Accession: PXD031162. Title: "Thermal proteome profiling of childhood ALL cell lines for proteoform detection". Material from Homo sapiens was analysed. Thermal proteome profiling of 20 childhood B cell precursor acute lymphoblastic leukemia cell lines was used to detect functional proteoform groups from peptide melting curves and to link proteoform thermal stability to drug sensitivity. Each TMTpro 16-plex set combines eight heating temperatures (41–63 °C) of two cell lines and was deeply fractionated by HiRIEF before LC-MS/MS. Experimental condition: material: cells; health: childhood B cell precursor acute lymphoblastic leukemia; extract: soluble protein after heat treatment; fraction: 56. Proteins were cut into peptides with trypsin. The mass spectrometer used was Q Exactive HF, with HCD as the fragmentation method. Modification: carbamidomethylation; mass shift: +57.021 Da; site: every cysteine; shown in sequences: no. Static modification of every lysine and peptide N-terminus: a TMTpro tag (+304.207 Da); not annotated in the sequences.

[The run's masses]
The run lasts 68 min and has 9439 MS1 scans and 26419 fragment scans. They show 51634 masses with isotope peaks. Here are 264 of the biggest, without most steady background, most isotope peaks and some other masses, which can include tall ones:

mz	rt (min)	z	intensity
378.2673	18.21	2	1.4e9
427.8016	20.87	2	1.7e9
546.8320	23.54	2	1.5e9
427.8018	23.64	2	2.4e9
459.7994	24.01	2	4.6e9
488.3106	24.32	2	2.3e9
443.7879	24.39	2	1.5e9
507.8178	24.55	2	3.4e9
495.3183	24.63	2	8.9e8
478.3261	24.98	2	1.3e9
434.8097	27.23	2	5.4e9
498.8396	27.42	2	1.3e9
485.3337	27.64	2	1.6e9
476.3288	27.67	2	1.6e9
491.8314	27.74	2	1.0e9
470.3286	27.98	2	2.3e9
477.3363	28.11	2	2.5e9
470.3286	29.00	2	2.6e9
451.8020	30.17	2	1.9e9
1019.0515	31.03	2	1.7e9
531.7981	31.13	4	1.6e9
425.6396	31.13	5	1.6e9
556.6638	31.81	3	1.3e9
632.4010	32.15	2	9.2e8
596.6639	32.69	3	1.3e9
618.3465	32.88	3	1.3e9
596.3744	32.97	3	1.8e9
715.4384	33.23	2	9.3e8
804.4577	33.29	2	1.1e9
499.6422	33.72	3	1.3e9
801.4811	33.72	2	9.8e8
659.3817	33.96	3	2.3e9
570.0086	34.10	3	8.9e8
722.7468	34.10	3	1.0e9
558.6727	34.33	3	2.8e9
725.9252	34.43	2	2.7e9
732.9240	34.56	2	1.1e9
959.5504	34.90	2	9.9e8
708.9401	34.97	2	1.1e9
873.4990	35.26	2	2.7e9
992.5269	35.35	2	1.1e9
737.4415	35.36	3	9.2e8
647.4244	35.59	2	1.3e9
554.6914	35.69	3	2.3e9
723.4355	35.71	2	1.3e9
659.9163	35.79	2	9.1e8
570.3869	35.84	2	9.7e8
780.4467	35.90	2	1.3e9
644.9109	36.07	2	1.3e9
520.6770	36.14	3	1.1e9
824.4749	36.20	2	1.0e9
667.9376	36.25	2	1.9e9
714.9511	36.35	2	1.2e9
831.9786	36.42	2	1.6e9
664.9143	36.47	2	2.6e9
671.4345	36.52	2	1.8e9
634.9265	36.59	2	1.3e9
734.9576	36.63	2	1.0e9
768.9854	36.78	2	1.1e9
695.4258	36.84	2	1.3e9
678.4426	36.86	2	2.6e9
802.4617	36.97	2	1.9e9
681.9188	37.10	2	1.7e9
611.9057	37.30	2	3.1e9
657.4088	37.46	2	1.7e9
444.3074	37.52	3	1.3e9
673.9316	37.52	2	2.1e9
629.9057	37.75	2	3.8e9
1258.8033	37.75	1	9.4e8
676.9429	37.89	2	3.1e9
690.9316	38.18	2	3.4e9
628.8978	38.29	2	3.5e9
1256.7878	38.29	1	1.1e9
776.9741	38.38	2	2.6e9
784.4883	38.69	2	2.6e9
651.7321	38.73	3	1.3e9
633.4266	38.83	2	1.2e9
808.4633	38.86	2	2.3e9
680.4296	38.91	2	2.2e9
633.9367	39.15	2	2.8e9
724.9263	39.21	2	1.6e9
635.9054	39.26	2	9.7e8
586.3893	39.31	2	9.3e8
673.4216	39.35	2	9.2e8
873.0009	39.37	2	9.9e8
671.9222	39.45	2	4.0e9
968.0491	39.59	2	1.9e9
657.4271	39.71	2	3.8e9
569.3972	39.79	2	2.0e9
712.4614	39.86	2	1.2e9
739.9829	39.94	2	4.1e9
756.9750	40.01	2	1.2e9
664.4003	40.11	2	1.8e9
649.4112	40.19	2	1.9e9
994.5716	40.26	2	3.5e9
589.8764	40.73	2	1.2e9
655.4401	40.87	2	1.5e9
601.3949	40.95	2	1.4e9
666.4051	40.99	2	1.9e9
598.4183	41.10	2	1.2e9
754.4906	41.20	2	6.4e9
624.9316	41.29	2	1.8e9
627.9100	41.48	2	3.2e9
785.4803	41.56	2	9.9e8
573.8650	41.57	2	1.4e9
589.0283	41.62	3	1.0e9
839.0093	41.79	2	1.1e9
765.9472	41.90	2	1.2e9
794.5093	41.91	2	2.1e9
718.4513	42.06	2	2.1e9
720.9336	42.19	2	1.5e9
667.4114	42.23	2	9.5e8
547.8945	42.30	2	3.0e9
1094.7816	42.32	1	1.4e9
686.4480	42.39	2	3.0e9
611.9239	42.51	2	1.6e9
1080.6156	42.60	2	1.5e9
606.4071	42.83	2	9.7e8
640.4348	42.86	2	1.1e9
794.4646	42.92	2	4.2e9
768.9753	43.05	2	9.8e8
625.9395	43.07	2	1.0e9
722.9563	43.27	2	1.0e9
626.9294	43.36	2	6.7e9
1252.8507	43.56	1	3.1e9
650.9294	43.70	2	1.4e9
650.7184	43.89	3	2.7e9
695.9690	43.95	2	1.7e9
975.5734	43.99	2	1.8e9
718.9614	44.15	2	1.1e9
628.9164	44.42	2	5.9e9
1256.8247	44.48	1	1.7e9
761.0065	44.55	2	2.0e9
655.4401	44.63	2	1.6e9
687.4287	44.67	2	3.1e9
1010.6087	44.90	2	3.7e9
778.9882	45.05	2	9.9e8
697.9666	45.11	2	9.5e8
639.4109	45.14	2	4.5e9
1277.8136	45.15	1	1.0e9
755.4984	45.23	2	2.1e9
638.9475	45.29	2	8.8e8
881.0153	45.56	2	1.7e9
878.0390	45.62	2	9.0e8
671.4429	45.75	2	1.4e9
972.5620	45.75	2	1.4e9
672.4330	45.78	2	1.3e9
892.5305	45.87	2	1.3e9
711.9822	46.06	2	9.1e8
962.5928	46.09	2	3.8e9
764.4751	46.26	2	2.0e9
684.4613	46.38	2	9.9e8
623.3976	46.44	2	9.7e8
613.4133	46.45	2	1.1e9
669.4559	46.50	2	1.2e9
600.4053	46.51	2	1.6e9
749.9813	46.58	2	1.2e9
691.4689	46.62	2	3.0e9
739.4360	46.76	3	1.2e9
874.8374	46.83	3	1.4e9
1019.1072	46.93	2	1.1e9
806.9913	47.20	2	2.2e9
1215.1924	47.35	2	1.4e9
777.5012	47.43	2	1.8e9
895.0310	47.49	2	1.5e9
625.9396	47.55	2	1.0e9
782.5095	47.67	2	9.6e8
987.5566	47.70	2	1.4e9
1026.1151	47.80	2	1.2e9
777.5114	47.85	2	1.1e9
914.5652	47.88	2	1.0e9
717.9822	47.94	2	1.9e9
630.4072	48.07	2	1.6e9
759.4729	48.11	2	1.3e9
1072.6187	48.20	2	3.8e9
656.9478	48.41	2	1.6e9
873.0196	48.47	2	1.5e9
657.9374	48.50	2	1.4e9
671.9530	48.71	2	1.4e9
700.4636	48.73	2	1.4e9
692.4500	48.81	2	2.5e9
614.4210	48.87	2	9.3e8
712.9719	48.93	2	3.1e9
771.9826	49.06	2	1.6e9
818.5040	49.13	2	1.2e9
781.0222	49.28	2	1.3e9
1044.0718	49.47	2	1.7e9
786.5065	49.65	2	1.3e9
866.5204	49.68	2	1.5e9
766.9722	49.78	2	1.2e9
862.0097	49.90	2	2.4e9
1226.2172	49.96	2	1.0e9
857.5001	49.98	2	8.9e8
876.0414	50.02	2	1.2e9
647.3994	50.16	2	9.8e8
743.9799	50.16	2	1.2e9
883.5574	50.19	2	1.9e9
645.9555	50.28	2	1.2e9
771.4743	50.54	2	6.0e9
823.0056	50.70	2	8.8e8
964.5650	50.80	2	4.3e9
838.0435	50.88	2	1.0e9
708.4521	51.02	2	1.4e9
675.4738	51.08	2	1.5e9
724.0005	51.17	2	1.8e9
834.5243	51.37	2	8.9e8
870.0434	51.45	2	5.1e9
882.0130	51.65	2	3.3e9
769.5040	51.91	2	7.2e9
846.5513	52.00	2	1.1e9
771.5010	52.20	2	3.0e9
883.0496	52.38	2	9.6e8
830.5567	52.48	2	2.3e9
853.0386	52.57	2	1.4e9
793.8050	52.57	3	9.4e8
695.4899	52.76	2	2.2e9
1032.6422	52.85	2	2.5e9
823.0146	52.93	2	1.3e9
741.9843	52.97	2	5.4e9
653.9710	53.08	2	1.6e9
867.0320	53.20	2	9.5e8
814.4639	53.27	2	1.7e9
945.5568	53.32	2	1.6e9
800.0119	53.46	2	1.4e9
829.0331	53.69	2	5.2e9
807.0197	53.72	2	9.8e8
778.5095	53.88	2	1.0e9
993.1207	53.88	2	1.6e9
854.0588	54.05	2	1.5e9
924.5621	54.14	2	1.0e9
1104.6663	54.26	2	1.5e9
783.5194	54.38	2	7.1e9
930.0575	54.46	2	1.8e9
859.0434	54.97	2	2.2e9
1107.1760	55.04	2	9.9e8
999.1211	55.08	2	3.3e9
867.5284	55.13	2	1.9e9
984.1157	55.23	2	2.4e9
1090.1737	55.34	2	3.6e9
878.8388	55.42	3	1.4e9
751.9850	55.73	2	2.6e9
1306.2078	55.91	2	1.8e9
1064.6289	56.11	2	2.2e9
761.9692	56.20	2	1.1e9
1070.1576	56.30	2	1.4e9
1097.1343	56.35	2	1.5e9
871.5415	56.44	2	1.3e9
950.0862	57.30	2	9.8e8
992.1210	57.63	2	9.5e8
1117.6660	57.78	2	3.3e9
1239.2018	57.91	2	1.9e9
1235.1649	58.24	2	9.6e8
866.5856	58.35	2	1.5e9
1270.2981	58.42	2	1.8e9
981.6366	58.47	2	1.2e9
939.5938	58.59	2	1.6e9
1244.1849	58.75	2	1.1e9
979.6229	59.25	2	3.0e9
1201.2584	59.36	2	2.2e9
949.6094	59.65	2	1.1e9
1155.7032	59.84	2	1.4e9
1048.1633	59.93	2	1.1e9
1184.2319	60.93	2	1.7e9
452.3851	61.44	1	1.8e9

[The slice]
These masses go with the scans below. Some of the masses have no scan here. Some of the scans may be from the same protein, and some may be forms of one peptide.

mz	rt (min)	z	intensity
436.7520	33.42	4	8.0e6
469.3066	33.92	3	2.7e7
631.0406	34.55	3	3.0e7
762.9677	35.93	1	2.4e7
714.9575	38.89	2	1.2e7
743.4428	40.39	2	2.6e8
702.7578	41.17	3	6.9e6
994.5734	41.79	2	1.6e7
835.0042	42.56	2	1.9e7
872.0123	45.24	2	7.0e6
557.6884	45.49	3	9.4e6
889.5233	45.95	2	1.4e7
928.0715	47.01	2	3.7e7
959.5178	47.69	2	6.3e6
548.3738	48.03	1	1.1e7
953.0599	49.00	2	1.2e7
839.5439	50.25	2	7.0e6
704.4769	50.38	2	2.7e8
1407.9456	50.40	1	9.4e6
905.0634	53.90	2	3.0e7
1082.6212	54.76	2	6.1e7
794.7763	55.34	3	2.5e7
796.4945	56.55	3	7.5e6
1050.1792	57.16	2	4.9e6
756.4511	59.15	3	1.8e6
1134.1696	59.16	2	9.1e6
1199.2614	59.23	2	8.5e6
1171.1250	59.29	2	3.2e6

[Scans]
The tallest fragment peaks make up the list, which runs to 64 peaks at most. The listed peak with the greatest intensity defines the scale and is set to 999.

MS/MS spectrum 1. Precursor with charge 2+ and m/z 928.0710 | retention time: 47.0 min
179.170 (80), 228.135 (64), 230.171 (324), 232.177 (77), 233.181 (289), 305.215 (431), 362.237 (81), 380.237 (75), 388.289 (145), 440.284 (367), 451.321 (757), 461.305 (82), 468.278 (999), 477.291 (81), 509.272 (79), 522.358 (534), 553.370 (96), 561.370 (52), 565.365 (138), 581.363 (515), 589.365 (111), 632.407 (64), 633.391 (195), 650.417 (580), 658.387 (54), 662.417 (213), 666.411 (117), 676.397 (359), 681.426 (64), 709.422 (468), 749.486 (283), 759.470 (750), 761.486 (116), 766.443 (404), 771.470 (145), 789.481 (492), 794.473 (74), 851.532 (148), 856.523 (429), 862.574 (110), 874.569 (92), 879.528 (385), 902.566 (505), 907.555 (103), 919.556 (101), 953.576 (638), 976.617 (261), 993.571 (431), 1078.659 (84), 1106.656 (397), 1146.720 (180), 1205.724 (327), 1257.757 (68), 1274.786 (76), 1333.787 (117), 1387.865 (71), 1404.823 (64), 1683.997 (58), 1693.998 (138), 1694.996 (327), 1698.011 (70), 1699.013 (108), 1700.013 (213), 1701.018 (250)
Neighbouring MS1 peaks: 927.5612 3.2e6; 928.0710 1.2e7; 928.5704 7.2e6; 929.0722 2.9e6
Candidate sequences:
- YIQGINLVQAK, firm
Source protein: Large ribosomal subunit protein bL12m (MRPL12, P52815)
Fragment annotation: 451.321 = y1, 522.358 = y2, 650.417 = y3, 749.486 = y4, 862.574 = y5, 976.617 = y6, 1146.720 = y8, 1274.786 = y9, 1387.865 = y10, 468.278 = b1, 581.363 = b2, 709.422 = b3, 766.443 = b4, 879.528 = b5, 993.571 = b6, 1106.656 = b7, 1205.724 = b8, 1333.787 = b9, 1404.823 = b10, 632.407 = y3-H2O, 633.391 = y3-NH3, 1257.757 = y9-NH3, 440.284 = a1, 553.370 = a2, 681.426 = a3, 851.532 = a5, 1078.659 = a7, 919.556 = p-NH3++, 228.135 = int(IN), 305.215 = intact tag

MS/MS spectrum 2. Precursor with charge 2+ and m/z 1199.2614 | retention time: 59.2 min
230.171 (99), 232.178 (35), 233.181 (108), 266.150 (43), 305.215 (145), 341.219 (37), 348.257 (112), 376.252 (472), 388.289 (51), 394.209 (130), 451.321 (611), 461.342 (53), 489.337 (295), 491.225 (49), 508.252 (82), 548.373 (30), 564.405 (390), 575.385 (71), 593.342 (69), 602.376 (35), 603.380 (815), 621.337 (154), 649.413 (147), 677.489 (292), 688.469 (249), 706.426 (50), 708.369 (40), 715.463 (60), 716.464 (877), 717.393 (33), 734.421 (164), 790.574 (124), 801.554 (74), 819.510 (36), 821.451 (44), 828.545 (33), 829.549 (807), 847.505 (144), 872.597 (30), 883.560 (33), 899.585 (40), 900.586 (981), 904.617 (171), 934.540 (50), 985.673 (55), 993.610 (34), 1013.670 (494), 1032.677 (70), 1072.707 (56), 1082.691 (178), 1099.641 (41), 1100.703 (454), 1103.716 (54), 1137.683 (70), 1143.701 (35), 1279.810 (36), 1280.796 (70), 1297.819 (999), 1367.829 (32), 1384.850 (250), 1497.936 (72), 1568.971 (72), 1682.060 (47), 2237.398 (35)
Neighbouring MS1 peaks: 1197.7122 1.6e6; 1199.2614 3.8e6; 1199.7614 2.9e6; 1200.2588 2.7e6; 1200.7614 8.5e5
Candidate sequences:
- ALNILALSPPAQNLLLK, firm
Source protein: Lysosomal acid glucosylceramidase (GBA1, P04062)
Fragment annotation: 451.321 = y1, 564.405 = y2, 677.489 = y3, 790.574 = y4, 904.617 = y5, 1032.677 = y6, 1103.716 = y7, 1297.819 = y9, 649.413 = y9++, 1384.850 = y10, 1497.936 = y11, 1568.971 = y12, 1682.060 = y13, 376.252 = b1, 489.337 = b2, 603.380 = b3, 716.464 = b4, 829.549 = b5, 900.586 = b6, 1013.670 = b7, 1100.703 = b8, 1280.796 = y9-NH3, 1367.829 = y10-NH3, 883.560 = b6-NH3, 1082.691 = b8-H2O, 348.257 = a1, 461.342 = a2, 575.385 = a3, 688.469 = a4, 801.554 = a5, 872.597 = a6, 985.673 = a7, 1072.707 = a8, 266.150 = int(PPA), 341.219 = int(LNI), 394.209 = int(PPAQ), 508.252 = int(PPAQN), 621.337 = int(PPAQNL), 305.215 = intact tag

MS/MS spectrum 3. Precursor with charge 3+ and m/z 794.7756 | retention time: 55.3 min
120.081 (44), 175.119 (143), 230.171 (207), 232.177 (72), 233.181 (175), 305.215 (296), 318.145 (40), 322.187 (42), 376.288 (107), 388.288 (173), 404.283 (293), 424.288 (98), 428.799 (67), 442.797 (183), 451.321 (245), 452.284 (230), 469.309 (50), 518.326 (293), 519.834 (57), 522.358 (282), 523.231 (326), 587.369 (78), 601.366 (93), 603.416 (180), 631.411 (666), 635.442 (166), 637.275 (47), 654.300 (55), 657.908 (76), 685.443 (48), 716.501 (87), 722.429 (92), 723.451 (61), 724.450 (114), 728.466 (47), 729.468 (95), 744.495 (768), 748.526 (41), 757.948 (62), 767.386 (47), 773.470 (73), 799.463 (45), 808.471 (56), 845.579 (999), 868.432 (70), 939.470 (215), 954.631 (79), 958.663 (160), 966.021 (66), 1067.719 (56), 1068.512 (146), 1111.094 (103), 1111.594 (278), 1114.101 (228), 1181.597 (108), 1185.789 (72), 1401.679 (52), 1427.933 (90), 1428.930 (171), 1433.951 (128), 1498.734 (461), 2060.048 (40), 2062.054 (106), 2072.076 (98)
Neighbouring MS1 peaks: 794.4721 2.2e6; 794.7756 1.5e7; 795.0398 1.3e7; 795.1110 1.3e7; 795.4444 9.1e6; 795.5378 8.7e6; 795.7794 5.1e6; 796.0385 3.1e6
Candidate sequences:
- FKPGYLEATLNW(diox)FR, good
Source protein: Inorganic pyrophosphatase 2, mitochondrial (PPA2, Q9H2U2)
Fragment annotation: 175.119 = y1, 322.187 = y2, 654.300 = y4, 767.386 = y5, 868.432 = y6, 939.470 = y7, 1068.512 = y8, 1181.597 = y9, 1401.679 = y11, 1498.734 = y12, 966.021 = y13++, 452.284 = b1, 442.797 = b2++, 519.834 = b4++, 601.366 = b5++, 657.908 = b6++, 722.429 = b7++, 757.948 = b8++, 808.471 = b9++, 523.231 = y3-NH3, 637.275 = y4-NH3, 799.463 = b9-H2O++, 424.288 = a1, 318.145 = int(PGY), 120.081 = imm. F, 305.215 = intact tag

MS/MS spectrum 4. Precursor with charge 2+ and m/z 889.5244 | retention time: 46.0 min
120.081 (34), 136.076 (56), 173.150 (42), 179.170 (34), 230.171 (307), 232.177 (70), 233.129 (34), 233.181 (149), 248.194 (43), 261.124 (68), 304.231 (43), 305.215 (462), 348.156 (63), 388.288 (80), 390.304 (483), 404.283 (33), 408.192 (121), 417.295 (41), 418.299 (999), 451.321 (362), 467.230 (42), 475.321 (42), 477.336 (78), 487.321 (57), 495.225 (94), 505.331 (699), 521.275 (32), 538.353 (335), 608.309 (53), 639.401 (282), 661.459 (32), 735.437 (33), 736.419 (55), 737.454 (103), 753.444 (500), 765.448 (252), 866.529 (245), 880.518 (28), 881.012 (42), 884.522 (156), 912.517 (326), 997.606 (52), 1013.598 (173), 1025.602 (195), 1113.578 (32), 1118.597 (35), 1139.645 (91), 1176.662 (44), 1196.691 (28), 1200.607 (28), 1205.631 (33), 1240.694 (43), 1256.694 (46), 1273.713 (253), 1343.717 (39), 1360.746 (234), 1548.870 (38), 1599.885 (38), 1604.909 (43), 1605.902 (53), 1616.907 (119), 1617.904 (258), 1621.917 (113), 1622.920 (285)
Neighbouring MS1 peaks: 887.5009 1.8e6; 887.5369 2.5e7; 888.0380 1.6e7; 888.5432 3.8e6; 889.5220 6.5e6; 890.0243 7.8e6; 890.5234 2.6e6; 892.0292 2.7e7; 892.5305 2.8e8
Candidate sequences:
- ISPYFINTSK, firm
Source protein: 60 kDa heat shock protein, mitochondrial (HSPD1, P10809)
Fragment annotation: 451.321 = y1, 538.353 = y2, 639.401 = y3, 753.444 = y4, 866.529 = y5, 1013.598 = y6, 1176.662 = y7, 1273.713 = y8, 1360.746 = y9, 418.299 = b1, 505.331 = b2, 765.448 = b4, 912.517 = b5, 1025.602 = b6, 1139.645 = b7, 1240.694 = b8, 735.437 = y4-H2O, 736.419 = y4-NH3, 1256.694 = y8-NH3, 1343.717 = y9-NH3, 487.321 = b2-H2O, 390.304 = a1, 477.336 = a2, 737.454 = a4, 884.522 = a5, 997.606 = a6, 880.518 = p-H2O++, 881.012 = p-NH3++, 233.129 = int(PY-CO), 261.124 = int(PY), 348.156 = int(SPY), 408.192 = int(PYF), 495.225 = int(SPYF), 521.275 = int(PYFI), 120.081 = imm. F, 136.076 = imm. Y, 305.215 = intact tag

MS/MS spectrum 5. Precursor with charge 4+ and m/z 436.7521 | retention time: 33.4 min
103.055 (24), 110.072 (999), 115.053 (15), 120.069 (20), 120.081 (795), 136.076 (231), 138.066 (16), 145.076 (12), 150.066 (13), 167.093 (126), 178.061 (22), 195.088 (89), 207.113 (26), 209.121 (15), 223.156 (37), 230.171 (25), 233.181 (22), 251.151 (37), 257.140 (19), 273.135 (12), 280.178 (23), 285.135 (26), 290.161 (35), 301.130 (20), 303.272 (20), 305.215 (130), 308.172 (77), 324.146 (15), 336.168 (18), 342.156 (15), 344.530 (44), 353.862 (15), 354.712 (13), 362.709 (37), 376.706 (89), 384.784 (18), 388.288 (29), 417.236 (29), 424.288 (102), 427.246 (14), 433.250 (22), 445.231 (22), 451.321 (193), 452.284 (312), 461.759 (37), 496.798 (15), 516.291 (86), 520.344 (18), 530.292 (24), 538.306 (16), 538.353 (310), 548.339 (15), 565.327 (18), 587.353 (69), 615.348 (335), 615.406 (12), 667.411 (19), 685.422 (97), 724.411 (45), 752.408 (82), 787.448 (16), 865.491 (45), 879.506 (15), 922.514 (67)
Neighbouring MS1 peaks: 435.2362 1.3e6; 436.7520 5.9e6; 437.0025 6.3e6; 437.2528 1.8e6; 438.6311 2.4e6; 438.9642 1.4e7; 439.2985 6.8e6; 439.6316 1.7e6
Candidate sequences:
- FYHLGHFSK, firm
Source protein: Lysosomal acid glucosylceramidase (GBA1, P04062)
Fragment annotation: 451.321 = y1, 538.353 = y2, 685.422 = y3, 879.506 = y5, 496.798 = y6++, 565.327 = y7++, 452.284 = b1, 615.348 = b2, 752.408 = b3, 376.706 = b3++, 865.491 = b4, 433.250 = b4++, 922.514 = b5, 461.759 = b5++, 530.292 = b6++, 353.862 = b6+++, 520.344 = y2-H2O, 667.411 = y3-H2O, 424.288 = a1, 587.353 = a2, 724.411 = a3, 167.093 = int(GH-CO), 195.088 = int(GH), 223.156 = int(HL-CO), 251.151 = int(HL), 257.140 = int(HF-CO), 273.135 = int(YH-CO), 285.135 = int(HF), 301.130 = int(YH), 308.172 = int(HLG), 342.156 = int(GHF), 445.231 = int(HLGH), 110.072 = imm. H, 120.081 = imm. F, 136.076 = imm. Y, 305.215 = intact tag

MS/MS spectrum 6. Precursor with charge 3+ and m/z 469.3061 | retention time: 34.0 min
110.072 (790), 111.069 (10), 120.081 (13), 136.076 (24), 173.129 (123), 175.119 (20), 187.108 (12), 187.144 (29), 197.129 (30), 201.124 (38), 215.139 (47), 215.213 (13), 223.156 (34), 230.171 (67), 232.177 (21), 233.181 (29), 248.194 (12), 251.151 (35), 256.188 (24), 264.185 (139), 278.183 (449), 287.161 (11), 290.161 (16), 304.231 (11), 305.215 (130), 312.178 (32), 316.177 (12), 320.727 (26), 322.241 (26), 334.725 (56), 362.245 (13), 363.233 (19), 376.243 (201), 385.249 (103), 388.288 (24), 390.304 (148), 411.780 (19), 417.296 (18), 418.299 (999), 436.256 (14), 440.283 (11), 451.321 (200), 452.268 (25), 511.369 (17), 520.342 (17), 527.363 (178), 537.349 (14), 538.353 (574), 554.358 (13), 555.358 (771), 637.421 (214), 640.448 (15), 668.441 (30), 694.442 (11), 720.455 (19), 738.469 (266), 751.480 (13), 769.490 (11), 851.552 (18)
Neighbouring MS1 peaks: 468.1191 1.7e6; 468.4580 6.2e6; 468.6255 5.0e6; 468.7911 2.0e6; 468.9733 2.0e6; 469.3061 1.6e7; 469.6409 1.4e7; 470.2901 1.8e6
Candidate sequences:
- LHITVSK, firm
Source protein: Ras-related GTP-binding protein C (RRAGC, Q9HB90)
Fragment annotation: 451.321 = y1, 538.353 = y2, 637.421 = y3, 738.469 = y4, 851.552 = y5, 418.299 = b1, 555.358 = b2, 278.183 = b2++, 668.441 = b3, 334.725 = b3++, 769.490 = b4, 385.249 = b4++, 520.342 = y2-H2O, 720.455 = y4-H2O, 537.349 = b2-H2O, 751.480 = b4-H2O, 376.243 = b4-H2O++, 390.304 = a1, 527.363 = a2, 640.448 = a3, 173.129 = int(TV-CO), 187.108 = int(VS), 187.144 = int(IT-CO), 197.129 = int(IT-H2O), 201.124 = int(TV), 215.139 = int(IT), 223.156 = int(HI-CO), 251.151 = int(HI), 110.072 = imm. H, 305.215 = intact tag

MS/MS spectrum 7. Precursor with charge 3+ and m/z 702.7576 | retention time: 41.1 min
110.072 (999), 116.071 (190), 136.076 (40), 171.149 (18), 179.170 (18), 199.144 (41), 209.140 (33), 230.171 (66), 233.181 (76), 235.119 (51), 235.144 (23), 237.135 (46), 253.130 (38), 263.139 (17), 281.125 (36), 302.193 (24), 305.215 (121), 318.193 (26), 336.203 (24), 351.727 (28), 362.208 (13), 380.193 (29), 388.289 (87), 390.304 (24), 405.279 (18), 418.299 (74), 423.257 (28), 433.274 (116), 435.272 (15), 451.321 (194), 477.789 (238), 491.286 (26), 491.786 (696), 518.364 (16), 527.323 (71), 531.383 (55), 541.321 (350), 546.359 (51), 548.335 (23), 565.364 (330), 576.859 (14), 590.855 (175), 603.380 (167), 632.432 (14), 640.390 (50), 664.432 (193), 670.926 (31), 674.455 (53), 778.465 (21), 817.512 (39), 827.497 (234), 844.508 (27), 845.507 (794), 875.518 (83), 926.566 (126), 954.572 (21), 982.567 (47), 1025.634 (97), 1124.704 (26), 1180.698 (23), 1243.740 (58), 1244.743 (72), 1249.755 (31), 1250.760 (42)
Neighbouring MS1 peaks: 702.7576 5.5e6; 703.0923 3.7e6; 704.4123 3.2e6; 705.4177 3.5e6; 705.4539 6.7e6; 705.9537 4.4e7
Candidate sequences:
- QIGVE(me)HVVVYVNK, good
Source protein: Elongation factor Tu, mitochondrial (TUFM, P49411)
Fragment annotation: 451.321 = y1, 565.364 = y2, 664.432 = y3, 827.497 = y4, 926.566 = y5, 1025.634 = y6, 1124.704 = y7, 433.274 = b1, 546.359 = b2, 603.380 = b3, 845.507 = b5, 982.567 = b6, 491.786 = b6++, 541.321 = b7++, 1180.698 = b8, 590.855 = b8++, 640.390 = b9++, 548.335 = y2-NH3, 1244.743 = y8-NH3, 405.279 = a1, 518.364 = a2, 817.512 = a5, 954.572 = a6, 171.149 = int(VV-CO), 199.144 = int(VV), 209.140 = int(HV-CO), 235.144 = int(VY-CO), 237.135 = int(HV), 253.130 = int(E(me)H-CO), 263.139 = int(VY), 281.125 = int(E(me)H), 336.203 = int(HVV), 362.208 = int(VVY), 380.193 = int(VE(me)H), 435.272 = int(HVVV), 110.072 = imm. H, 136.076 = imm. Y, 305.215 = intact tag

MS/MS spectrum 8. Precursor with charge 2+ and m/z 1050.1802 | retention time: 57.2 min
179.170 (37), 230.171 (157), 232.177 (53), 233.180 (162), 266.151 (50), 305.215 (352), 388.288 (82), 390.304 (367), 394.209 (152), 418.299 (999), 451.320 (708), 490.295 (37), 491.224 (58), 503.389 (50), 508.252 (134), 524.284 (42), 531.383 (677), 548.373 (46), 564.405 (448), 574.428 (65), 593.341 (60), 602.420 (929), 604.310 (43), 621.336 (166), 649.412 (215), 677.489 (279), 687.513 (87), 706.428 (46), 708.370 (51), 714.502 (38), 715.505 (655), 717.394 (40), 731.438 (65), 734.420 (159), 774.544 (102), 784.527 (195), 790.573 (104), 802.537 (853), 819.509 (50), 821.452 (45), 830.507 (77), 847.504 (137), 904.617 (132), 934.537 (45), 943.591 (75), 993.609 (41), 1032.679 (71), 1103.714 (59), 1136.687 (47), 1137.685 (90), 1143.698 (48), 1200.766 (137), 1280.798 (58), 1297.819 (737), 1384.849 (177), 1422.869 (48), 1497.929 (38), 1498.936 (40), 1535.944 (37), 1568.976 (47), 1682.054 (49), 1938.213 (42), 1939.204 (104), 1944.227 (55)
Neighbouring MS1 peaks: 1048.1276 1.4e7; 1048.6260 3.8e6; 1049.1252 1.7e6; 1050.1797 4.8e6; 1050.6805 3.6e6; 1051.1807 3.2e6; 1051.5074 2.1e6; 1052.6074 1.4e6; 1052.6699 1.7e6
Compared with scan 2, the neutral mass is about 298.16 Da lighter. Recurring here: scan 2's y6, y7, y9, y9++, y10, y11, y12 and y13. Shifted by that mass: scan 2's b4 to 418.299 (b1 here), b5 to 531.383 (b2 here), b6 to 602.420 (b3 here), b7 to 715.505 (b4 here), b8 to 802.537 (b5 here).
Candidate sequences:
- ILALSPPAQNLLLK, firm
Source protein: Lysosomal acid glucosylceramidase (GBA1, P04062)
Fragment annotation: 451.320 = y1, 564.405 = y2, 677.489 = y3, 790.573 = y4, 904.617 = y5, 1032.679 = y6, 1103.714 = y7, 1200.766 = y8, 1297.819 = y9, 649.412 = y9++, 1384.849 = y10, 1497.929 = y11, 1568.976 = y12, 1682.054 = y13, 418.299 = b1, 531.383 = b2, 602.420 = b3, 715.505 = b4, 802.537 = b5, 1422.869 = b11, 1535.944 = b12, 1280.798 = y9-NH3, 784.527 = b5-H2O, 390.304 = a1, 503.389 = a2, 574.428 = a3, 687.513 = a4, 774.544 = a5, 266.151 = int(PPA), 394.209 = int(PPAQ), 508.252 = int(PPAQN), 524.284 = int(PAQNL), 621.336 = int(PPAQNL), 305.215 = intact tag, 1498.936 = y11 isotope

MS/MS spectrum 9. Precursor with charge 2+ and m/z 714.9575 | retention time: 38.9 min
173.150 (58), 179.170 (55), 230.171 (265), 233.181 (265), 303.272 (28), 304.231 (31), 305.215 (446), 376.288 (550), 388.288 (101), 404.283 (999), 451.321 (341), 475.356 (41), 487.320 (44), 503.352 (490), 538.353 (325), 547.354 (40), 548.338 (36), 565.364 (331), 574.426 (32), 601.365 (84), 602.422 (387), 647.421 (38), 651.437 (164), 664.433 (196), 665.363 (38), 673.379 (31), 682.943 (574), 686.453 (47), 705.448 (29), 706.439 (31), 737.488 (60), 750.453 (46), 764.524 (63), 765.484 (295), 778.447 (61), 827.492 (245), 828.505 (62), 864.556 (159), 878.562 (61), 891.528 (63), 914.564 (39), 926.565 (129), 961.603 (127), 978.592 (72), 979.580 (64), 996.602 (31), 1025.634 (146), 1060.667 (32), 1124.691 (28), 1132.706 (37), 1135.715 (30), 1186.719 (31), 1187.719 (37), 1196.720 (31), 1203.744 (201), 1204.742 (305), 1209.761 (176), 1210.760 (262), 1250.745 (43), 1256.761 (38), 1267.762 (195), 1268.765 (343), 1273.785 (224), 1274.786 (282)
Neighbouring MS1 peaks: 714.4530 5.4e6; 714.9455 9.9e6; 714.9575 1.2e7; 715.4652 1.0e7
Relative to scan 7, this peptide measures about 677.35 Da lighter. Shared peaks include scan 7's y1, y2, y3, y4, y5 and y6. Moved by the same mass: scan 7's b8 to 503.352 (b2 here).
Candidate sequences:
- VVVYVNK, firm
Source protein: Elongation factor Tu, mitochondrial (TUFM, P49411)
Fragment annotation: 451.321 = y1, 565.364 = y2, 664.433 = y3, 827.492 = y4, 926.565 = y5, 1025.634 = y6, 404.283 = b1, 503.352 = b2, 602.422 = b3, 765.484 = b4, 864.556 = b5, 978.592 = b6, 547.354 = y2-H2O, 548.338 = y2-NH3, 376.288 = a1, 475.356 = a2, 574.426 = a3, 737.488 = a4, 706.439 = p-NH3++, 305.215 = intact tag

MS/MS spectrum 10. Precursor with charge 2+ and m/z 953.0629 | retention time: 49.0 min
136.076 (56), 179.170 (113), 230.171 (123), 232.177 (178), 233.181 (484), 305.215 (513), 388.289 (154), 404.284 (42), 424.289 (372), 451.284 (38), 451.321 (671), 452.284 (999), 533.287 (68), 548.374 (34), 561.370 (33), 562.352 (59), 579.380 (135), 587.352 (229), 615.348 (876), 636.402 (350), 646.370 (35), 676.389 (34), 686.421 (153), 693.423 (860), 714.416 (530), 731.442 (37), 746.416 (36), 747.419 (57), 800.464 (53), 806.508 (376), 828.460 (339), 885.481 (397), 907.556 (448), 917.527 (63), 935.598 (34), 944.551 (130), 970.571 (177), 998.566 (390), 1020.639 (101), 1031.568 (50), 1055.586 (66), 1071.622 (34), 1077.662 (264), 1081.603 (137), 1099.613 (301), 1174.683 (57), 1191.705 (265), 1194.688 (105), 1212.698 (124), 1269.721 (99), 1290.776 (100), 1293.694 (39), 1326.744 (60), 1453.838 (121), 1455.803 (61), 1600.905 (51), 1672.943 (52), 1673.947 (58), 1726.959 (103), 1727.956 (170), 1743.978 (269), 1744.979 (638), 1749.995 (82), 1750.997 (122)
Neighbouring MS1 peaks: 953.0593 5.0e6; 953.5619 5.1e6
Candidate sequences:
- FYVNGLTLGGQK, firm
Source protein: Profilin-1 (PFN1, P07737)
Fragment annotation: 451.321 = y1, 579.380 = y2, 636.402 = y3, 693.423 = y4, 806.508 = y5, 907.556 = y6, 1020.639 = y7, 1077.662 = y8, 1191.705 = y9, 1290.776 = y10, 1453.838 = y11, 452.284 = b1, 615.348 = b2, 714.416 = b3, 828.460 = b4, 885.481 = b5, 998.566 = b6, 1099.613 = b7, 1212.698 = b8, 1269.721 = b9, 1326.744 = b10, 561.370 = y2-H2O, 562.352 = y2-NH3, 1174.683 = y9-NH3, 1081.603 = b7-H2O, 1194.688 = b8-H2O, 424.289 = a1, 587.352 = a2, 686.421 = a3, 800.464 = a4, 970.571 = a6, 1071.622 = a7, 944.551 = p-NH3++, 136.076 = imm. Y, 305.215 = intact tag

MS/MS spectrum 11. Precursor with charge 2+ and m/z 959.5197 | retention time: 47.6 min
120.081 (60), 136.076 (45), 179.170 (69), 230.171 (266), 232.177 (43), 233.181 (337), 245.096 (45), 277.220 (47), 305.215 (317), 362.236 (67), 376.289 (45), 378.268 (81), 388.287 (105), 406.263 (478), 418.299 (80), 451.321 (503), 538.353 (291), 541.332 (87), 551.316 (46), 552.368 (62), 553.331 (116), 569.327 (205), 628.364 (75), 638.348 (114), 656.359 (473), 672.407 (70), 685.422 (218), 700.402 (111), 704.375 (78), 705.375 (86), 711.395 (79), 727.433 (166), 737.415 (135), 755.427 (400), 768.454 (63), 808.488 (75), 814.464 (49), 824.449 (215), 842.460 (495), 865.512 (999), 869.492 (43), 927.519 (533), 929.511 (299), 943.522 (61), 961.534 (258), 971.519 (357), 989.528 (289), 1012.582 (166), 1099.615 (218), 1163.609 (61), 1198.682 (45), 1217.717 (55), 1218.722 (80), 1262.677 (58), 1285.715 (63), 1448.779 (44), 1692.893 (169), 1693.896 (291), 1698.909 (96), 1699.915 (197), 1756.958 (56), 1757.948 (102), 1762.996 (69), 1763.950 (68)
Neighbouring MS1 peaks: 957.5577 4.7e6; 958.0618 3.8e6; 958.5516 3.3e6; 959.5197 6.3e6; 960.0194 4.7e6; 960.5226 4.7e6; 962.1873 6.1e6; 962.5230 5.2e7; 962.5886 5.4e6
Candidate sequences:
- TYSVSFPM(ox)FSK, firm
Source protein: Glutathione peroxidase 7 (GPX7, Q96SL4)
Fragment annotation: 451.321 = y1, 538.353 = y2, 685.422 = y3, 929.511 = y5, 1163.609 = y7, 1262.677 = y8, 406.263 = b1, 569.327 = b2, 656.359 = b3, 755.427 = b4, 842.460 = b5, 989.528 = b6, 768.454 = y4-CH4SO, 865.512 = y5-CH4SO, 1012.582 = y6-CH4SO, 1099.615 = y7-CH4SO, 1198.682 = y8-CH4SO, 1285.715 = y9-CH4SO, 1448.779 = y10-CH4SO, 551.316 = b2-H2O, 638.348 = b3-H2O, 737.415 = b4-H2O, 824.449 = b5-H2O, 971.519 = b6-H2O, 378.268 = a1, 541.332 = a2, 628.364 = a3, 727.433 = a4, 814.464 = a5, 961.534 = a6, 927.519 = p-CH4SO++, 245.096 = int(PM(ox)), 120.081 = imm. F, 136.076 = imm. Y, 305.215 = intact tag

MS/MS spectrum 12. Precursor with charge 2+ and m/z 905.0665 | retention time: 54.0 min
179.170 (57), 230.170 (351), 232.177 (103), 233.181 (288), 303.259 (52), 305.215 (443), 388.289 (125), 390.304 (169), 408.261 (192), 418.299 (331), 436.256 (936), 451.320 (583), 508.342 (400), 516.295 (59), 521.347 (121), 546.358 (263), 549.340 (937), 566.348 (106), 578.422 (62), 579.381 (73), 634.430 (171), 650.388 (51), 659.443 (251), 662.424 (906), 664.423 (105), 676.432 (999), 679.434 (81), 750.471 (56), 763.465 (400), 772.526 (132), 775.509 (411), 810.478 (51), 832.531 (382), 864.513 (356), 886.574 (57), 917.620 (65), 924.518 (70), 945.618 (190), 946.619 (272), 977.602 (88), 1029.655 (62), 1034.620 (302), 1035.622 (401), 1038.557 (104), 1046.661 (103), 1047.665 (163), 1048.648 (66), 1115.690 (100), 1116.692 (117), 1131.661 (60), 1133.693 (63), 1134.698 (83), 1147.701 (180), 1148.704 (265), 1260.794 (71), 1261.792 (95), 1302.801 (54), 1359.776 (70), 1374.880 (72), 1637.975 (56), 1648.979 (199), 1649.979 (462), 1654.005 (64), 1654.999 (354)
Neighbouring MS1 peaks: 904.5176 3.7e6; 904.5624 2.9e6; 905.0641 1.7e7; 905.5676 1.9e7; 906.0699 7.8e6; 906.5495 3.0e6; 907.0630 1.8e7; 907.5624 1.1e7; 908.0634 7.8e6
Candidate sequences:
- MLILGITSPAGK, firm
Source protein: Phosphoenolpyruvate carboxykinase [GTP], mitochondrial (PCK2, Q16822)
Fragment annotation: 451.320 = y1, 508.342 = y2, 579.381 = y3, 676.432 = y4, 763.465 = y5, 864.513 = y6, 977.602 = y7, 1034.620 = y8, 1147.701 = y9, 1260.794 = y10, 436.256 = b1, 549.340 = b2, 662.424 = b3, 775.509 = b4, 832.531 = b5, 945.618 = b6, 1046.661 = b7, 1133.693 = b8, 1115.690 = b8-H2O, 408.261 = a1, 521.347 = a2, 634.430 = a3, 917.620 = a6, 305.215 = intact tag, 1116.692 = b8-H2O isotope, 1134.698 = b8 isotope, 1261.792 = y10 isotope

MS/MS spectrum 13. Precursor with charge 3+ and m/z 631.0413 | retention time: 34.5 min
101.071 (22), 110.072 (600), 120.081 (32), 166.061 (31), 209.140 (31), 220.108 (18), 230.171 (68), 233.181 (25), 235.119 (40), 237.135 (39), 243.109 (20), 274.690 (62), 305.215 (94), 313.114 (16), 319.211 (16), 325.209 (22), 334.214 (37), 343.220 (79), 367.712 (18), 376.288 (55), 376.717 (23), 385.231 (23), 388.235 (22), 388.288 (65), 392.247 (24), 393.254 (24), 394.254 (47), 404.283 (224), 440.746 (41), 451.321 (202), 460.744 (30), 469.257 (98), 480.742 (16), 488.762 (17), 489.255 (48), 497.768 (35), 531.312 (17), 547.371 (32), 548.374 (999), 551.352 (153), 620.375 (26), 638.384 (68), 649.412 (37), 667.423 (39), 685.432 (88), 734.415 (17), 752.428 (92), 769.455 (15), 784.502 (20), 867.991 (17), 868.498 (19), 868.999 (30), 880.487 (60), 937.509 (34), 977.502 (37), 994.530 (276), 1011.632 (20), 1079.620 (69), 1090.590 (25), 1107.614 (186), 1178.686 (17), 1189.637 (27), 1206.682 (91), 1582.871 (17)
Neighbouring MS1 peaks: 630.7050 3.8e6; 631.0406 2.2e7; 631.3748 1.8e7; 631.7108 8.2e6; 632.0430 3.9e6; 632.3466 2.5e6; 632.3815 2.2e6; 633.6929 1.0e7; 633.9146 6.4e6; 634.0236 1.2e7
Candidate sequences:
- VFSNQGGLVHPK, firm
Source protein: Eukaryotic translation initiation factor 6 (EIF6, P56537)
Fragment annotation: 451.321 = y1, 548.374 = y2, 274.690 = y2++, 685.432 = y3, 343.220 = y3++, 784.502 = y4, 1011.632 = y7, 404.283 = b1, 551.352 = b2, 638.384 = b3, 752.428 = b4, 880.487 = b5, 937.509 = b6, 994.530 = b7, 1107.614 = b8, 1206.682 = b9, 667.423 = y3-H2O, 620.375 = b3-H2O, 734.415 = b4-H2O, 977.502 = b7-NH3, 1090.590 = b8-NH3, 376.288 = a1, 1079.620 = a8, 1178.686 = a9, 209.140 = int(VH-CO), 235.119 = int(HP), 237.135 = int(VH), 243.109 = int(NQ), 101.071 = imm. Q, 110.072 = imm. H, 120.081 = imm. F, 305.215 = intact tag

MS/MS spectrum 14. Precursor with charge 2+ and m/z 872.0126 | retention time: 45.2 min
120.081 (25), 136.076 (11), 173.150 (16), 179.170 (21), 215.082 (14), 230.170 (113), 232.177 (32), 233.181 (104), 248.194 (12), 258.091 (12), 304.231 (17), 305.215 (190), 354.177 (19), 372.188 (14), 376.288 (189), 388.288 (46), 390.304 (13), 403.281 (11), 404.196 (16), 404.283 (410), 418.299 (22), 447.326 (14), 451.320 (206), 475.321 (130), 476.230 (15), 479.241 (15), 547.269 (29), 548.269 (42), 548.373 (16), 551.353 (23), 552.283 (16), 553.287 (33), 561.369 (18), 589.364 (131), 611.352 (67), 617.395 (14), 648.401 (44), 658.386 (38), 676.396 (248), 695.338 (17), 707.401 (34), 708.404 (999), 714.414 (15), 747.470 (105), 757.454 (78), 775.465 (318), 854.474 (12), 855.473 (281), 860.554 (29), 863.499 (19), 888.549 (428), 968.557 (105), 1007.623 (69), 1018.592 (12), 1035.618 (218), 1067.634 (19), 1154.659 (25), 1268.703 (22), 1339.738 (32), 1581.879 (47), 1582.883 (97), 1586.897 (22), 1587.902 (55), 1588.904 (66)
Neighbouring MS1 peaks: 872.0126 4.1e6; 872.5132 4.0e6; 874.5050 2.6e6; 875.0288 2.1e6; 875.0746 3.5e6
Candidate sequences:
- VANSVLFPCK, firm
Source protein: E3 ubiquitin-protein ligase SIAH1 (SIAH1, Q8IUQ4)
Fragment annotation: 451.320 = y1, 611.352 = y2, 708.404 = y3, 855.473 = y4, 968.557 = y5, 1067.634 = y6, 1154.659 = y7, 1268.703 = y8, 1339.738 = y9, 404.283 = b1, 475.321 = b2, 589.364 = b3, 676.396 = b4, 775.465 = b5, 888.549 = b6, 1035.618 = b7, 658.386 = b4-H2O, 757.454 = b5-H2O, 1018.592 = b7-NH3, 376.288 = a1, 447.326 = a2, 561.369 = a3, 648.401 = a4, 747.470 = a5, 860.554 = a6, 1007.623 = a7, 863.499 = p-NH3++, 258.091 = int(PC), 372.188 = int(ANSV), 120.081 = imm. F, 305.215 = intact tag

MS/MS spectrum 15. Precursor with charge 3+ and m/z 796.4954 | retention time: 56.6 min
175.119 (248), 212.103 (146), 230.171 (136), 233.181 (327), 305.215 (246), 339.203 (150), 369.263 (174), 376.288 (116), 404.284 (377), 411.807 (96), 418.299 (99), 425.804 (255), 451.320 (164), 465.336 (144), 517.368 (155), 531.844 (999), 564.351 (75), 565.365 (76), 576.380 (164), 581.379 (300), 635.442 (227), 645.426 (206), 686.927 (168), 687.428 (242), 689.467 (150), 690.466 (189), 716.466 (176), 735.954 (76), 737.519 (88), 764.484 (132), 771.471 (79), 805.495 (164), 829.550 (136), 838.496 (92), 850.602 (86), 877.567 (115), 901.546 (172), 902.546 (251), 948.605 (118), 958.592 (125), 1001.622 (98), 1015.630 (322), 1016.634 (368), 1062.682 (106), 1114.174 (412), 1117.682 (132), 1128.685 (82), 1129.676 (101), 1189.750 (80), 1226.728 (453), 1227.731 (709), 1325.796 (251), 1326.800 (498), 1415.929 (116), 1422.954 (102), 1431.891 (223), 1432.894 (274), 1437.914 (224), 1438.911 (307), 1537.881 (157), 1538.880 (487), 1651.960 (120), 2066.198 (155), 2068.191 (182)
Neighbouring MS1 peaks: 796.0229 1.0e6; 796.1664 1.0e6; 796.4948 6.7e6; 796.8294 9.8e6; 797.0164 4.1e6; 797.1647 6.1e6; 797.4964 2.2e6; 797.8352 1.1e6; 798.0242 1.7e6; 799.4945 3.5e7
Candidate sequences:
- KLPDVPNPLQILYIR, firm
Source protein: FAD synthase (FLAD1, Q8NFF5)
Fragment annotation: 175.119 = y1, 564.351 = y4, 805.495 = y6, 1015.630 = y8, 1129.676 = y9, 1226.728 = y10, 1325.796 = y11, 1537.881 = y13, 737.519 = b1, 369.263 = b1++, 850.602 = b2, 425.804 = b2++, 1062.682 = b4, 531.844 = b4++, 581.379 = b5++, 686.927 = b7++, 901.546 = y7-NH3, 339.203 = int(PLQ), 305.215 = intact tag, 687.428 = b7++ isotope, 1016.634 = y8 isotope

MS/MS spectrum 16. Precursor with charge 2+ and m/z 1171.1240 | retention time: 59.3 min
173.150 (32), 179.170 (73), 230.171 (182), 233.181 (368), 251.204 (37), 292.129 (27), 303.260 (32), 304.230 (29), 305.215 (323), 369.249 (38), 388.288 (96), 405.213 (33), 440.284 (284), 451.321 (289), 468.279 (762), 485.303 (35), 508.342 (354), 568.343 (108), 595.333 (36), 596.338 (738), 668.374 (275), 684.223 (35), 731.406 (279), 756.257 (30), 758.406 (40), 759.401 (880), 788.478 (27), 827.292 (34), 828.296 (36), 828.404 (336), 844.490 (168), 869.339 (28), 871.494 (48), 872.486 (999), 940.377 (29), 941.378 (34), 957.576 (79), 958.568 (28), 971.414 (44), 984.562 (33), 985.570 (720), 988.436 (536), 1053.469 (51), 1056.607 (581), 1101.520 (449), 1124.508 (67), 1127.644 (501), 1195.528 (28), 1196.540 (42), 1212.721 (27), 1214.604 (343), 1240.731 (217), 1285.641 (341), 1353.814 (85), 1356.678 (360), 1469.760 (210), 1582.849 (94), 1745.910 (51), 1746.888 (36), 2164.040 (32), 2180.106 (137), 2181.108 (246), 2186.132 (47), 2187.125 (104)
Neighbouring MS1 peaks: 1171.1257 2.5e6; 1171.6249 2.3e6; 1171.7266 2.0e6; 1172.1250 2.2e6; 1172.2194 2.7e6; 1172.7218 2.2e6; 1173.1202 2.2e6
Candidate sequences:
- YQYLLAALLCCCGK, firm
Source protein: Phosphatidylinositol 4-phosphate 3-kinase C2 domain-containing subunit beta (PIK3C2B, O00750)
Fragment annotation: 451.321 = y1, 508.342 = y2, 668.374 = y3, 828.404 = y4, 988.436 = y5, 1101.520 = y6, 1214.604 = y7, 1285.641 = y8, 1356.678 = y9, 1469.760 = y10, 1582.849 = y11, 1745.910 = y12, 468.279 = b1, 596.338 = b2, 759.401 = b3, 872.486 = b4, 985.570 = b5, 1056.607 = b6, 1127.644 = b7, 1240.731 = b8, 1353.814 = b9, 971.414 = y5-NH3, 440.284 = a1, 568.343 = a2, 731.406 = a3, 844.490 = a4, 957.576 = a5, 292.129 = int(QY), 369.249 = int(LLAA), 405.213 = int(QYL), 305.215 = intact tag

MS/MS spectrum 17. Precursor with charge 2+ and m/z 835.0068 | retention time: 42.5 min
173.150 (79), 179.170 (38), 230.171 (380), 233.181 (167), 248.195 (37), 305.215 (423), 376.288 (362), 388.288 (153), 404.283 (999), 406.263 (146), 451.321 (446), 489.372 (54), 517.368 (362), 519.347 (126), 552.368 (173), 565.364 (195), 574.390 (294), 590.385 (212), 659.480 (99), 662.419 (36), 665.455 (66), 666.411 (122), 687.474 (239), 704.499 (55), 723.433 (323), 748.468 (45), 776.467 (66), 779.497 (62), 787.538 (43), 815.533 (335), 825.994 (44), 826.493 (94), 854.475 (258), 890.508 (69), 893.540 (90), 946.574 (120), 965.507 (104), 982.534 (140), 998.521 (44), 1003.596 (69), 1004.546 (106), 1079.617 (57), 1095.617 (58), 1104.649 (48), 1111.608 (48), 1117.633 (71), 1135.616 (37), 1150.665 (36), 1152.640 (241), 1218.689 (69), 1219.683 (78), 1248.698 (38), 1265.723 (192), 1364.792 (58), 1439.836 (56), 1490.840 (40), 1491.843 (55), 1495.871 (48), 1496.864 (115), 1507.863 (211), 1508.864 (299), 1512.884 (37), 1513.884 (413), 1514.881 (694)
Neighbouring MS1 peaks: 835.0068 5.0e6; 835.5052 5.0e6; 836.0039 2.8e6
Candidate sequences:
- TLAWNNITK, good
Source protein: Protein FAN (NSMAF, Q92636)
Fragment annotation: 451.321 = y1, 552.368 = y2, 665.455 = y3, 779.497 = y4, 893.540 = y5, 1079.617 = y6, 1150.665 = y7, 406.263 = b1, 519.347 = b2, 590.385 = b3, 776.467 = b4, 890.508 = b5, 1004.546 = b6, 1117.633 = b7, 1218.689 = b8, 748.468 = a4, 825.994 = p-H2O++, 826.493 = p-NH3++, 305.215 = intact tag, 1219.683 = b8 isotope

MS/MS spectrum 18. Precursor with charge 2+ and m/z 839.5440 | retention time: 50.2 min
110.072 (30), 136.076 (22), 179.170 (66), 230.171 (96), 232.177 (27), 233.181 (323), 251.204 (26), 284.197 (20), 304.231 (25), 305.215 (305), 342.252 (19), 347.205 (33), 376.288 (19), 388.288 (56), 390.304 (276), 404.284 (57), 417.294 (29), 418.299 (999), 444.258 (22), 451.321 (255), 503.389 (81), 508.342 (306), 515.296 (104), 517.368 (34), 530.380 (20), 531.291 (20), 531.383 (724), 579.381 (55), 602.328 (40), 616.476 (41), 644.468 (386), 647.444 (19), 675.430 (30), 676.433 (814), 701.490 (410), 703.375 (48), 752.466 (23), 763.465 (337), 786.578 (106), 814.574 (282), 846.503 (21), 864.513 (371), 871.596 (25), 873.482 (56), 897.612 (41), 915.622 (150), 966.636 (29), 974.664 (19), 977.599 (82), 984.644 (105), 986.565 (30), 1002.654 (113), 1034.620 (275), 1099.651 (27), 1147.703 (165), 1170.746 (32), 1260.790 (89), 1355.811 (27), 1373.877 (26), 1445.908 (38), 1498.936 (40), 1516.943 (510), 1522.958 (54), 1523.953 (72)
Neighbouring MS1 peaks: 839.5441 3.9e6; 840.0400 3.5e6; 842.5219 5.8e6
Against scan 12, the neutral mass is about 131.05 Da lighter. Shared peaks include scan 12's y3, y4, y5, y6, y7, y8, y9 and y10. Shifted by that mass: scan 12's b2 to 418.299 (b1 here), b3 to 531.383 (b2 here), b4 to 644.468 (b3 here), b5 to 701.490 (b4 here), b6 to 814.574 (b5 here).
Candidate sequences:
- LILGITSPAGK, firm
Source protein: Phosphoenolpyruvate carboxykinase [GTP], mitochondrial (PCK2, Q16822)
Fragment annotation: 451.321 = y1, 508.342 = y2, 579.381 = y3, 676.433 = y4, 763.465 = y5, 864.513 = y6, 977.599 = y7, 1034.620 = y8, 1147.703 = y9, 1260.790 = y10, 418.299 = b1, 531.383 = b2, 644.468 = b3, 701.490 = b4, 814.574 = b5, 915.622 = b6, 1002.654 = b7, 1170.746 = b9, 846.503 = y6-H2O, 897.612 = b6-H2O, 984.644 = b7-H2O, 390.304 = a1, 503.389 = a2, 616.476 = a3, 786.578 = a5, 974.664 = a7, 284.197 = int(ILG), 305.215 = intact tag

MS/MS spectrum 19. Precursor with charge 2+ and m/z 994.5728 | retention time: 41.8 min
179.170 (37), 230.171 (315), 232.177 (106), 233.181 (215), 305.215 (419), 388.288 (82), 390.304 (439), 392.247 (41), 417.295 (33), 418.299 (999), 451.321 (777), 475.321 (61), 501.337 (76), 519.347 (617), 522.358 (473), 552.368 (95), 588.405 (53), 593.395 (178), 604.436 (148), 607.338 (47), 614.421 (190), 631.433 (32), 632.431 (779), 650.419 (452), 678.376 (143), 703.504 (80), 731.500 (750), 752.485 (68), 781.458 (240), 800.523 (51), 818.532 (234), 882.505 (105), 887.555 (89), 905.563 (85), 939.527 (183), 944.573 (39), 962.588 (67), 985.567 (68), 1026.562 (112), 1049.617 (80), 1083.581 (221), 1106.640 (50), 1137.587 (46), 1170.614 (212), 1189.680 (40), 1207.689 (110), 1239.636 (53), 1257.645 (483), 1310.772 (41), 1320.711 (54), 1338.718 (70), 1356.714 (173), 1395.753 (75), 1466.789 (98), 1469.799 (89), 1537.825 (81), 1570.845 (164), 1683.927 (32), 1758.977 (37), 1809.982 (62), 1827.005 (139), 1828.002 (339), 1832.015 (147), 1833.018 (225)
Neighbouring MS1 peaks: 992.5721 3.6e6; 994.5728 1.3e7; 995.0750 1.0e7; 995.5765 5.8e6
Candidate sequences:
- ITLVSSGSGTMGAAK, firm
Source protein: Flotillin-1 (FLOT1, O75955)
Fragment annotation: 451.321 = y1, 522.358 = y2, 593.395 = y3, 650.419 = y4, 781.458 = y5, 882.505 = y6, 939.527 = y7, 1026.562 = y8, 1083.581 = y9, 1170.614 = y10, 1257.645 = y11, 1356.714 = y12, 1469.799 = y13, 1570.845 = y14, 418.299 = b1, 519.347 = b2, 632.431 = b3, 731.500 = b4, 818.532 = b5, 905.563 = b6, 962.588 = b7, 1049.617 = b8, 1106.640 = b9, 1207.689 = b10, 1338.718 = b11, 1395.753 = b12, 1466.789 = b13, 1537.825 = b14, 1239.636 = y11-H2O, 501.337 = b2-H2O, 614.421 = b3-H2O, 800.523 = b5-H2O, 887.555 = b6-H2O, 944.573 = b7-H2O, 1189.680 = b10-H2O, 1320.711 = b11-H2O, 390.304 = a1, 604.436 = a3, 703.504 = a4, 985.567 = p-H2O++, 305.215 = intact tag

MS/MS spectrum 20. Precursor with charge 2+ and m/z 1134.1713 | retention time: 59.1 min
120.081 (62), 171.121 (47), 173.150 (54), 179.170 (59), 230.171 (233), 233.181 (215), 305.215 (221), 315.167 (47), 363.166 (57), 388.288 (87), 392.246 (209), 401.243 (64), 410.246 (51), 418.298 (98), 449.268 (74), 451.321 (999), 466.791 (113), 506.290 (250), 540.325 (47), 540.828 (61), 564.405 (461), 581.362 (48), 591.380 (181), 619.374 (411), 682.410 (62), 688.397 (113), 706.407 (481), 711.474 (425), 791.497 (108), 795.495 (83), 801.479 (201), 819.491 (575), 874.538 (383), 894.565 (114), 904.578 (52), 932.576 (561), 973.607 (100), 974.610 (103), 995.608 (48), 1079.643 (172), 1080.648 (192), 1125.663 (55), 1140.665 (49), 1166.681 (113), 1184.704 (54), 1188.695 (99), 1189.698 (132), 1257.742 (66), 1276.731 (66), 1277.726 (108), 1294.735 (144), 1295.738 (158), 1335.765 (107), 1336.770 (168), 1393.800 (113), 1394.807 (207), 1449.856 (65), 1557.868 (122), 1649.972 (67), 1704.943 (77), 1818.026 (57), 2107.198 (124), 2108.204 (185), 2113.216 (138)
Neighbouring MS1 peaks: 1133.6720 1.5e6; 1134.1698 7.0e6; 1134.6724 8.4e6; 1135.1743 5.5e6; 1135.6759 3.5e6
Candidate sequences:
- SGGISLIFSQVYFIK, firm
Source protein: Protein FAN (NSMAF, Q92636)
Fragment annotation: 451.321 = y1, 564.405 = y2, 711.474 = y3, 874.538 = y4, 973.607 = y5, 1188.695 = y7, 1335.765 = y8, 392.246 = b1, 449.268 = b2, 506.290 = b3, 619.374 = b4, 706.407 = b5, 819.491 = b6, 932.576 = b7, 1079.643 = b8, 1166.681 = b9, 1294.735 = b10, 1393.800 = b11, 688.397 = b5-H2O, 801.479 = b6-H2O, 1276.731 = b10-H2O, 591.380 = a4, 791.497 = a6, 904.578 = a7, 1125.663 = p-NH3++, 315.167 = int(SQV), 363.166 = int(FSQ), 120.081 = imm. F, 305.215 = intact tag, 974.610 = y5 isotope, 1080.648 = b8 isotope, 1189.698 = y7 isotope, 1295.738 = b10 isotope, 1336.770 = y8 isotope

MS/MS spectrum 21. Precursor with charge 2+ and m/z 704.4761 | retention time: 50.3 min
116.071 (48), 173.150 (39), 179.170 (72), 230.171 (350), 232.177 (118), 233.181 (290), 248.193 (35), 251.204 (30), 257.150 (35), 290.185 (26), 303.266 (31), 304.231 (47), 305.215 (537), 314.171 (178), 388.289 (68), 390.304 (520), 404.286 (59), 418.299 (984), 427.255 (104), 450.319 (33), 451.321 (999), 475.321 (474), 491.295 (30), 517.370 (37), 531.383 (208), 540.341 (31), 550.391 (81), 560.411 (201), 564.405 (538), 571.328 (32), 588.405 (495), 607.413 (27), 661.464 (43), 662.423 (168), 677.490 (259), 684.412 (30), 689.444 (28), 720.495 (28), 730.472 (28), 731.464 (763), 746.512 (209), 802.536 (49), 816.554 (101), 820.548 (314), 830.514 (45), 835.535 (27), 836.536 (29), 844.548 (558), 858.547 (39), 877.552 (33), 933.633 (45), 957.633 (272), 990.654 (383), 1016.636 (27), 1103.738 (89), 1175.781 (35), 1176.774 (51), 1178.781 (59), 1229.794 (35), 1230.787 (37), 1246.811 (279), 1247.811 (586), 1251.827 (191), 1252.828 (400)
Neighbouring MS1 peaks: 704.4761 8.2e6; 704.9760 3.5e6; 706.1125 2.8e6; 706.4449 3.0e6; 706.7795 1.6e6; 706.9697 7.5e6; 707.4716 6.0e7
Candidate sequences:
- IGIE(me)IIK, good
Source protein: 60 kDa heat shock protein, mitochondrial (HSPD1, P10809)
Fragment annotation: 451.321 = y1, 564.405 = y2, 677.490 = y3, 820.548 = y4, 933.633 = y5, 990.654 = y6, 418.299 = b1, 475.321 = b2, 588.405 = b3, 731.464 = b4, 844.548 = b5, 957.633 = b6, 802.536 = y4-H2O, 390.304 = a1, 560.411 = a3, 816.554 = a5, 257.150 = int(IE(me)), 314.171 = int(GIE(me)), 427.255 = int(GIE(me)I), 305.215 = intact tag

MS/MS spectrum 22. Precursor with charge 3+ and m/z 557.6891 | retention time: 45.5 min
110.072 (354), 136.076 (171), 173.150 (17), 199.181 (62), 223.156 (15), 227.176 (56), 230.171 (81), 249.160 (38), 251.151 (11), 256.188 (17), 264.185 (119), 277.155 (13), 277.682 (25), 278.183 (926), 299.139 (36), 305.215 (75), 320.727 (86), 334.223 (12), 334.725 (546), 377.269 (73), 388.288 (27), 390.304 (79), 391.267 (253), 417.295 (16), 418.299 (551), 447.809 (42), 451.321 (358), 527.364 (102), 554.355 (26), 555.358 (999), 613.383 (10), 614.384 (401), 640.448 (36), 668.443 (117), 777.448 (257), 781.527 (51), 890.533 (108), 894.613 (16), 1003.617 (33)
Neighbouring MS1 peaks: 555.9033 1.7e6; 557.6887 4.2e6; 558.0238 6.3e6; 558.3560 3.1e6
Candidate sequences:
- IHILLYYK, firm
Source protein: 26S proteasome non-ATPase regulatory subunit 10 (PSMD10, O75832)
Fragment annotation: 451.321 = y1, 614.384 = y2, 777.448 = y3, 890.533 = y4, 1003.617 = y5, 418.299 = b1, 555.358 = b2, 278.183 = b2++, 668.443 = b3, 334.725 = b3++, 781.527 = b4, 391.267 = b4++, 894.613 = b5, 447.809 = b5++, 390.304 = a1, 527.364 = a2, 640.448 = a3, 199.181 = int(IL-CO), 223.156 = int(HI-CO), 227.176 = int(IL), 249.160 = int(LY-CO), 251.151 = int(HI), 277.155 = int(LY), 110.072 = imm. H, 136.076 = imm. Y, 305.215 = intact tag

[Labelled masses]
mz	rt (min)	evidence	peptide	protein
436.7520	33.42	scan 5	FYHLGHFSK	GBA1
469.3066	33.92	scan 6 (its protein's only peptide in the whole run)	LHITVSK	RRAGC (rests on one peptide)
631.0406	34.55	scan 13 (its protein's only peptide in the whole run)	VFSNQGGLVHPK	EIF6 (rests on one peptide)
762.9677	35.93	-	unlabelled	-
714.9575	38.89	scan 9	VVVYVNK	TUFM
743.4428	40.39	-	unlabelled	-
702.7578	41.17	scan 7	QIGVE(me)HVVVYVNK	TUFM
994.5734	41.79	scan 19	ITLVSSGSGTMGAAK	FLOT1
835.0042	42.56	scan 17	TLAWNNITK	NSMAF
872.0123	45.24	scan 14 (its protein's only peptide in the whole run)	VANSVLFPCK	SIAH1 (rests on one peptide)
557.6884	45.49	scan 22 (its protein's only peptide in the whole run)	IHILLYYK	PSMD10 (rests on one peptide)
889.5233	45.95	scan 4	ISPYFINTSK	HSPD1
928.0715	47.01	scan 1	YIQGINLVQAK	MRPL12
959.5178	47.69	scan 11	TYSVSFPM(ox)FSK	GPX7
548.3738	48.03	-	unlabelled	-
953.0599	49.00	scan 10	FYVNGLTLGGQK	PFN1
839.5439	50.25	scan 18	LILGITSPAGK	PCK2
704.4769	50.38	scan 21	IGIE(me)IIK	HSPD1
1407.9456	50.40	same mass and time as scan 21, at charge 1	IGIE(me)IIK	HSPD1
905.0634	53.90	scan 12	MLILGITSPAGK	PCK2
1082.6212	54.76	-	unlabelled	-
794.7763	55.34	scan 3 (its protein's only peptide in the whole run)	FKPGYLEATLNW(diox)FR	PPA2 (rests on one peptide)
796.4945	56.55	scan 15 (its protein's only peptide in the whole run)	KLPDVPNPLQILYIR	FLAD1 (rests on one peptide)
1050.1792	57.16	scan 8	ILALSPPAQNLLLK	GBA1
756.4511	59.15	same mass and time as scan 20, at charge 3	SGGISLIFSQVYFIK	NSMAF
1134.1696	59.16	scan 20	SGGISLIFSQVYFIK	NSMAF
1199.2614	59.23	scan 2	ALNILALSPPAQNLLLK	GBA1
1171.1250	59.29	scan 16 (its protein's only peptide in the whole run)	YQYLLAALLCCCGK	PIK3C2B (rests on one peptide)

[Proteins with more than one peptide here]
- Scans 2, 5 and 8: 3 peptides of Lysosomal acid glucosylceramidase (GBA1, P04062). These scans cover residues 129-145 and 456-464 of its 536 residues.
- Scans 4 and 21: 2 peptides of 60 kDa heat shock protein, mitochondrial (HSPD1, P10809). These scans cover residues 224-233 and 463-469 of its 573 residues.
- Scans 7 and 9: 2 peptides of Elongation factor Tu, mitochondrial (TUFM, P49411). These scans cover residues 173-185 of its 455 residues.
- Scans 12 and 18: 2 peptides of Phosphoenolpyruvate carboxykinase [GTP], mitochondrial (PCK2, Q16822). These scans cover residues 283-294 of its 640 residues.
- Scans 17 and 20: 2 peptides of Protein FAN (NSMAF, Q92636). These scans cover residues 102-116 and 611-619 of its 917 residues.